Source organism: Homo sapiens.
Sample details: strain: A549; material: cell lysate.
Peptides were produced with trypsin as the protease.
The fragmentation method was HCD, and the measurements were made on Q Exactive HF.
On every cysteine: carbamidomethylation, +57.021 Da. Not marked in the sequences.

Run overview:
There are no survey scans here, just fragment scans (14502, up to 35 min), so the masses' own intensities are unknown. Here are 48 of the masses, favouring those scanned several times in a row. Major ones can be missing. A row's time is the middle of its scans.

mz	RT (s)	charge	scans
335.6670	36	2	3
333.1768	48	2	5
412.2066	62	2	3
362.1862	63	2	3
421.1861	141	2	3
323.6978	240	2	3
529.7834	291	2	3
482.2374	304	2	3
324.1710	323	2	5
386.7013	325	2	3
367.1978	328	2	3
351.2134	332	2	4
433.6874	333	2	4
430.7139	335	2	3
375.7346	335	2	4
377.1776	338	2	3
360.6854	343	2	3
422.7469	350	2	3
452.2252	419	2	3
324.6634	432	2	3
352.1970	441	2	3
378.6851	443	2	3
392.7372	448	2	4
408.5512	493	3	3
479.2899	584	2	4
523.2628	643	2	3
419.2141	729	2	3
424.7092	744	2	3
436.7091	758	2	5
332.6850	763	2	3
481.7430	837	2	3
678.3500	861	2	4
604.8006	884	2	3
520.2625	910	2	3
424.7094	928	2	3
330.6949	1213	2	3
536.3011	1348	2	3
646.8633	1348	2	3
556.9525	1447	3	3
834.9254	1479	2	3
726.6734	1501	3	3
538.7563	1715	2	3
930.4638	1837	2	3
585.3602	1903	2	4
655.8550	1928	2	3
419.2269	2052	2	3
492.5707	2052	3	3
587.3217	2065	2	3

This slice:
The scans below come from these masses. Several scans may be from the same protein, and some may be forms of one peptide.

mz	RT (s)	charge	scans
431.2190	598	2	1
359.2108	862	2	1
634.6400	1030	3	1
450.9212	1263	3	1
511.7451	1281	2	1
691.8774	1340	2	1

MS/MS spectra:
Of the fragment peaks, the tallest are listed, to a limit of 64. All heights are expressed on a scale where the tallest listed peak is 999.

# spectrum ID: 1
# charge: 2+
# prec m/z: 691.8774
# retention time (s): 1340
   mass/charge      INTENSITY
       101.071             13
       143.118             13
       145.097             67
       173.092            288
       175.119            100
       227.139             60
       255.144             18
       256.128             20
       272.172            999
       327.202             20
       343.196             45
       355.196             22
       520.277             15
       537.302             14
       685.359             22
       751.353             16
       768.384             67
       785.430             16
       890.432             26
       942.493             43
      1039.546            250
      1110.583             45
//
Ion assignments: 145.097 is a2, 173.092 is b2, 175.119 is y1, 255.144 is y2-NH3, 256.128 is internal-APS, 272.172 is y2, 327.202 is internal-VNL, 343.196 is b4, 355.196 is internal-VAPS, 520.277 is y10²⁺, 685.359 is y6, 942.493 is y9, 1039.546 is y10, 1110.583 is b12
Match: TAVAPSAVNLADPR as its M+1 isotope (prob. 0.90)

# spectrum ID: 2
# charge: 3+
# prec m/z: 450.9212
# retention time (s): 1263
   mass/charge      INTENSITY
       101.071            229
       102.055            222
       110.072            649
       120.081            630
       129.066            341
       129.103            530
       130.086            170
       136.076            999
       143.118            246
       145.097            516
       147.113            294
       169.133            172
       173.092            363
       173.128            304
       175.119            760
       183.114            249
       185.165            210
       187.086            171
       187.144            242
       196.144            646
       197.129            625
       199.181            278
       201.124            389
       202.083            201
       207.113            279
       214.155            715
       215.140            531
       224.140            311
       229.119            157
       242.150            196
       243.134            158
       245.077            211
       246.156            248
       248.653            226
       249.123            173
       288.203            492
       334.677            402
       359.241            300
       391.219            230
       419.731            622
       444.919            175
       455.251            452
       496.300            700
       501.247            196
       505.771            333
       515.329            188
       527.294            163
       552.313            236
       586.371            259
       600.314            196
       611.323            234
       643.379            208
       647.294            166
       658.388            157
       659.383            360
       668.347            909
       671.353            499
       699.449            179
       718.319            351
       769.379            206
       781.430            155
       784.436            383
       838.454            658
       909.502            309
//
Ion assignments: 101.071 is a1, 110.072 is imm H, 129.066 is internal-AG, 145.097 is internal-TA-CO, 173.092 is internal-TA, 173.128 is internal-VT-CO, 175.119 is y1, 183.114 is internal-VT-H2O, 201.124 is internal-VT, 214.155 is a2, 224.140 is b2-H2O, 242.150 is b2, 246.156 is y2, 248.653 is y4²⁺, 334.677 is y6²⁺, 359.241 is y3, 391.219 is y7²⁺, 419.731 is y8²⁺, 444.919 is precursor-H2O³⁺, 455.251 is y9²⁺, 496.300 is y4, 505.771 is y10²⁺, 552.313 is b6-H2O, 611.323 is y5, 668.347 is y6, 781.430 is y7, 838.454 is y8
Match: QIVTAGLGDHLAR (prob. 0.99)
From: Probable ATP-dependent RNA helicase DHX37 (DHX37, Q8IY37)

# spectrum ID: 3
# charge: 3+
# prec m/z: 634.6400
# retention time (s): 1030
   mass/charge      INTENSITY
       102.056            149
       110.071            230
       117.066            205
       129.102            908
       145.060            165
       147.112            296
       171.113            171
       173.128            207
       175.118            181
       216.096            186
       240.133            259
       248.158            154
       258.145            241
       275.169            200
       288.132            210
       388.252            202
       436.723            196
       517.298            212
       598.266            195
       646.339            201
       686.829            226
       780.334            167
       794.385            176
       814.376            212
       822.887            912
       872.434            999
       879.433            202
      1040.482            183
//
Ion assignments: 102.056 is imm E, 117.066 is a2, 129.102 is y1-H2O, 145.060 is b2, 147.112 is y1, 171.113 is internal-LG, 216.096 is internal-SQ, 240.133 is b3-H2O, 258.145 is b3, 275.169 is y2, 388.252 is y3, 436.723 is y7²⁺, 517.298 is y4, 598.266 is internal-PEEEL, 646.339 is y5, 686.829 is y12²⁺, 794.385 is y14²⁺, 814.376 is b16²⁺, 822.887 is y15²⁺, 872.434 is y7, 879.433 is y16²⁺
Match: GSLGSQGAKDEPEEELQK (prob. 0.99)
From: Treacle protein (TCOF1, Q13428)

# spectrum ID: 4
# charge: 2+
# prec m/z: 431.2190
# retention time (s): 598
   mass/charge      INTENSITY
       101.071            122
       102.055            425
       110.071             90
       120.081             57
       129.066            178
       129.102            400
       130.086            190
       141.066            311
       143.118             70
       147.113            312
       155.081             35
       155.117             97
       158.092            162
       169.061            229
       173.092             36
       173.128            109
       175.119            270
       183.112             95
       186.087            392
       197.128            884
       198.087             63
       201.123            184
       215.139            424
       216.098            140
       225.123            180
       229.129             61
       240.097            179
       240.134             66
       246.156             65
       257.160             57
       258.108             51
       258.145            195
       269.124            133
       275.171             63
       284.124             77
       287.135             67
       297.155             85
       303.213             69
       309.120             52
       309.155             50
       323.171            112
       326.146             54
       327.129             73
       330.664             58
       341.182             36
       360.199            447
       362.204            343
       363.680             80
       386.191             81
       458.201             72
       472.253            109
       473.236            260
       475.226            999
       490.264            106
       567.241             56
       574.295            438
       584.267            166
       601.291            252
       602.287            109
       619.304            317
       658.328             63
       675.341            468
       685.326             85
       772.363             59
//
Ion assignments: 101.071 is imm Q, 102.055 is a1, 129.102 is y1-H2O, 130.086 is y1-NH3, 147.113 is y1, 215.139 is a2, 225.123 is b2-H2O, 257.160 is y2-H2O, 258.145 is y2-NH3, 275.171 is y2, 362.204 is y3, 472.253 is y4-H2O, 473.236 is y4-NH3, 490.264 is y4, 601.291 is y5-H2O, 619.304 is y5
Match: ELEQSQK (prob. 0.99)
From: Myosin phosphatase Rho-interacting protein (MPRIP, Q6WCQ1)

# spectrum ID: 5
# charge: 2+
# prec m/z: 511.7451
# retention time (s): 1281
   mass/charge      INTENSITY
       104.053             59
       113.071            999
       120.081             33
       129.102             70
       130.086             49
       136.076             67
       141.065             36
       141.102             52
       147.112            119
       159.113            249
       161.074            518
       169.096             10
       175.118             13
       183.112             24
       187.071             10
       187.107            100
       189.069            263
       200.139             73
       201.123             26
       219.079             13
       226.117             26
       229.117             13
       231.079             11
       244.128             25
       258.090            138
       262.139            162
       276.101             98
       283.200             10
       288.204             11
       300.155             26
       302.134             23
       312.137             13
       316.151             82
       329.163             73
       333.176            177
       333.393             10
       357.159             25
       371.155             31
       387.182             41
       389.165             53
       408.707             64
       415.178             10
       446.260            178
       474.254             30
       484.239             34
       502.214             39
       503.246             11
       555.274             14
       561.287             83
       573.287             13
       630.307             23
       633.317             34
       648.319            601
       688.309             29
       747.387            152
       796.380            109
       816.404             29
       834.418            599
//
Ion assignments: 104.053 is imm M, 129.102 is y1-H2O, 130.086 is y1-NH3, 147.112 is y1, 159.113 is internal-SV-CO, 161.074 is a2, 169.096 is internal-SV-H2O, 187.071 is internal-AD, 187.107 is internal-SV, 189.069 is b2, 201.123 is internal-DL-CO, 219.079 is internal-MS, 229.117 is internal-DL, 244.128 is y2-H2O, 258.090 is b3-H2O, 262.139 is y2, 276.101 is b3, 300.155 is internal-DLA, 302.134 is internal-VSD, 316.151 is y3-NH3, 333.176 is y3, 357.159 is b4-H2O, 389.165 is internal-SVSD, 408.707 is y8-H2O²⁺, 415.178 is internal-DLAD, 446.260 is y4, 561.287 is y5, 630.307 is y6-H2O, 648.319 is y6, 747.387 is y7, 816.404 is y8-H2O, 834.418 is y8
Match: GMSVSDLADK (prob. 0.99)
From: MICOS complex subunit MIC60 (IMMT, Q16891)

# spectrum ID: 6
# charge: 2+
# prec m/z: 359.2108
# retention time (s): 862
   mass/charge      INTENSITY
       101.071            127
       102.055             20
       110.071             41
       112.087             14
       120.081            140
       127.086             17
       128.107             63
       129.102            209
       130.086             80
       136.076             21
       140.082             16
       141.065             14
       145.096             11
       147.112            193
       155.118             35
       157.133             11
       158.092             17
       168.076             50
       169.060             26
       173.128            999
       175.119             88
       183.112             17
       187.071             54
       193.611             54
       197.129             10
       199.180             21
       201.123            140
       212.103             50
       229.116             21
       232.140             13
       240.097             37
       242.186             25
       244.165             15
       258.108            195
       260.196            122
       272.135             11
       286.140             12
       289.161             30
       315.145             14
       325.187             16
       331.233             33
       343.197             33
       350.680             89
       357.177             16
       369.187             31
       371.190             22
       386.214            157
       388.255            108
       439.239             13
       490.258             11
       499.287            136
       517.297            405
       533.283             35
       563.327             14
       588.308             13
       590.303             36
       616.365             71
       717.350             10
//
Ion assignments: 102.055 is imm E, 129.102 is y1-H2O, 130.086 is y1-NH3, 147.112 is y1, 169.060 is internal-EG-H2O, 173.128 is a2, 183.112 is b2-H2O, 187.071 is internal-EG, 201.123 is b2, 229.116 is internal-VE, 240.097 is internal-EGA-H2O, 242.186 is y2-H2O, 258.108 is internal-EGA, 260.196 is y2, 286.140 is internal-VEG, 331.233 is y3, 357.177 is internal-VEGA, 371.190 is internal-EGAL, 388.255 is y4, 499.287 is y5-H2O, 517.297 is y5, 616.365 is y6
Match: TVEGALK (prob. 0.99)
From: MICOS complex subunit MIC60 (IMMT, Q16891)

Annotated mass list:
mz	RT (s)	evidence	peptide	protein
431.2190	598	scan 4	ELEQSQK	MPRIP
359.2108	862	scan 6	TVEGALK	IMMT
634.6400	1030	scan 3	GSLGSQGAKDEPEEELQK	TCOF1
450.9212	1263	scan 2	QIVTAGLGDHLAR	DHX37
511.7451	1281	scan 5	GMSVSDLADK	IMMT
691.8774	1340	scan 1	TAVAPSAVNLADPR as its M+1 isotope	-

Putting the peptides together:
- Scans 5 and 6: 2 peptides of MICOS complex subunit MIC60 (IMMT, Q16891). These scans cover residues 276-282 and 386-395 of its 758 residues.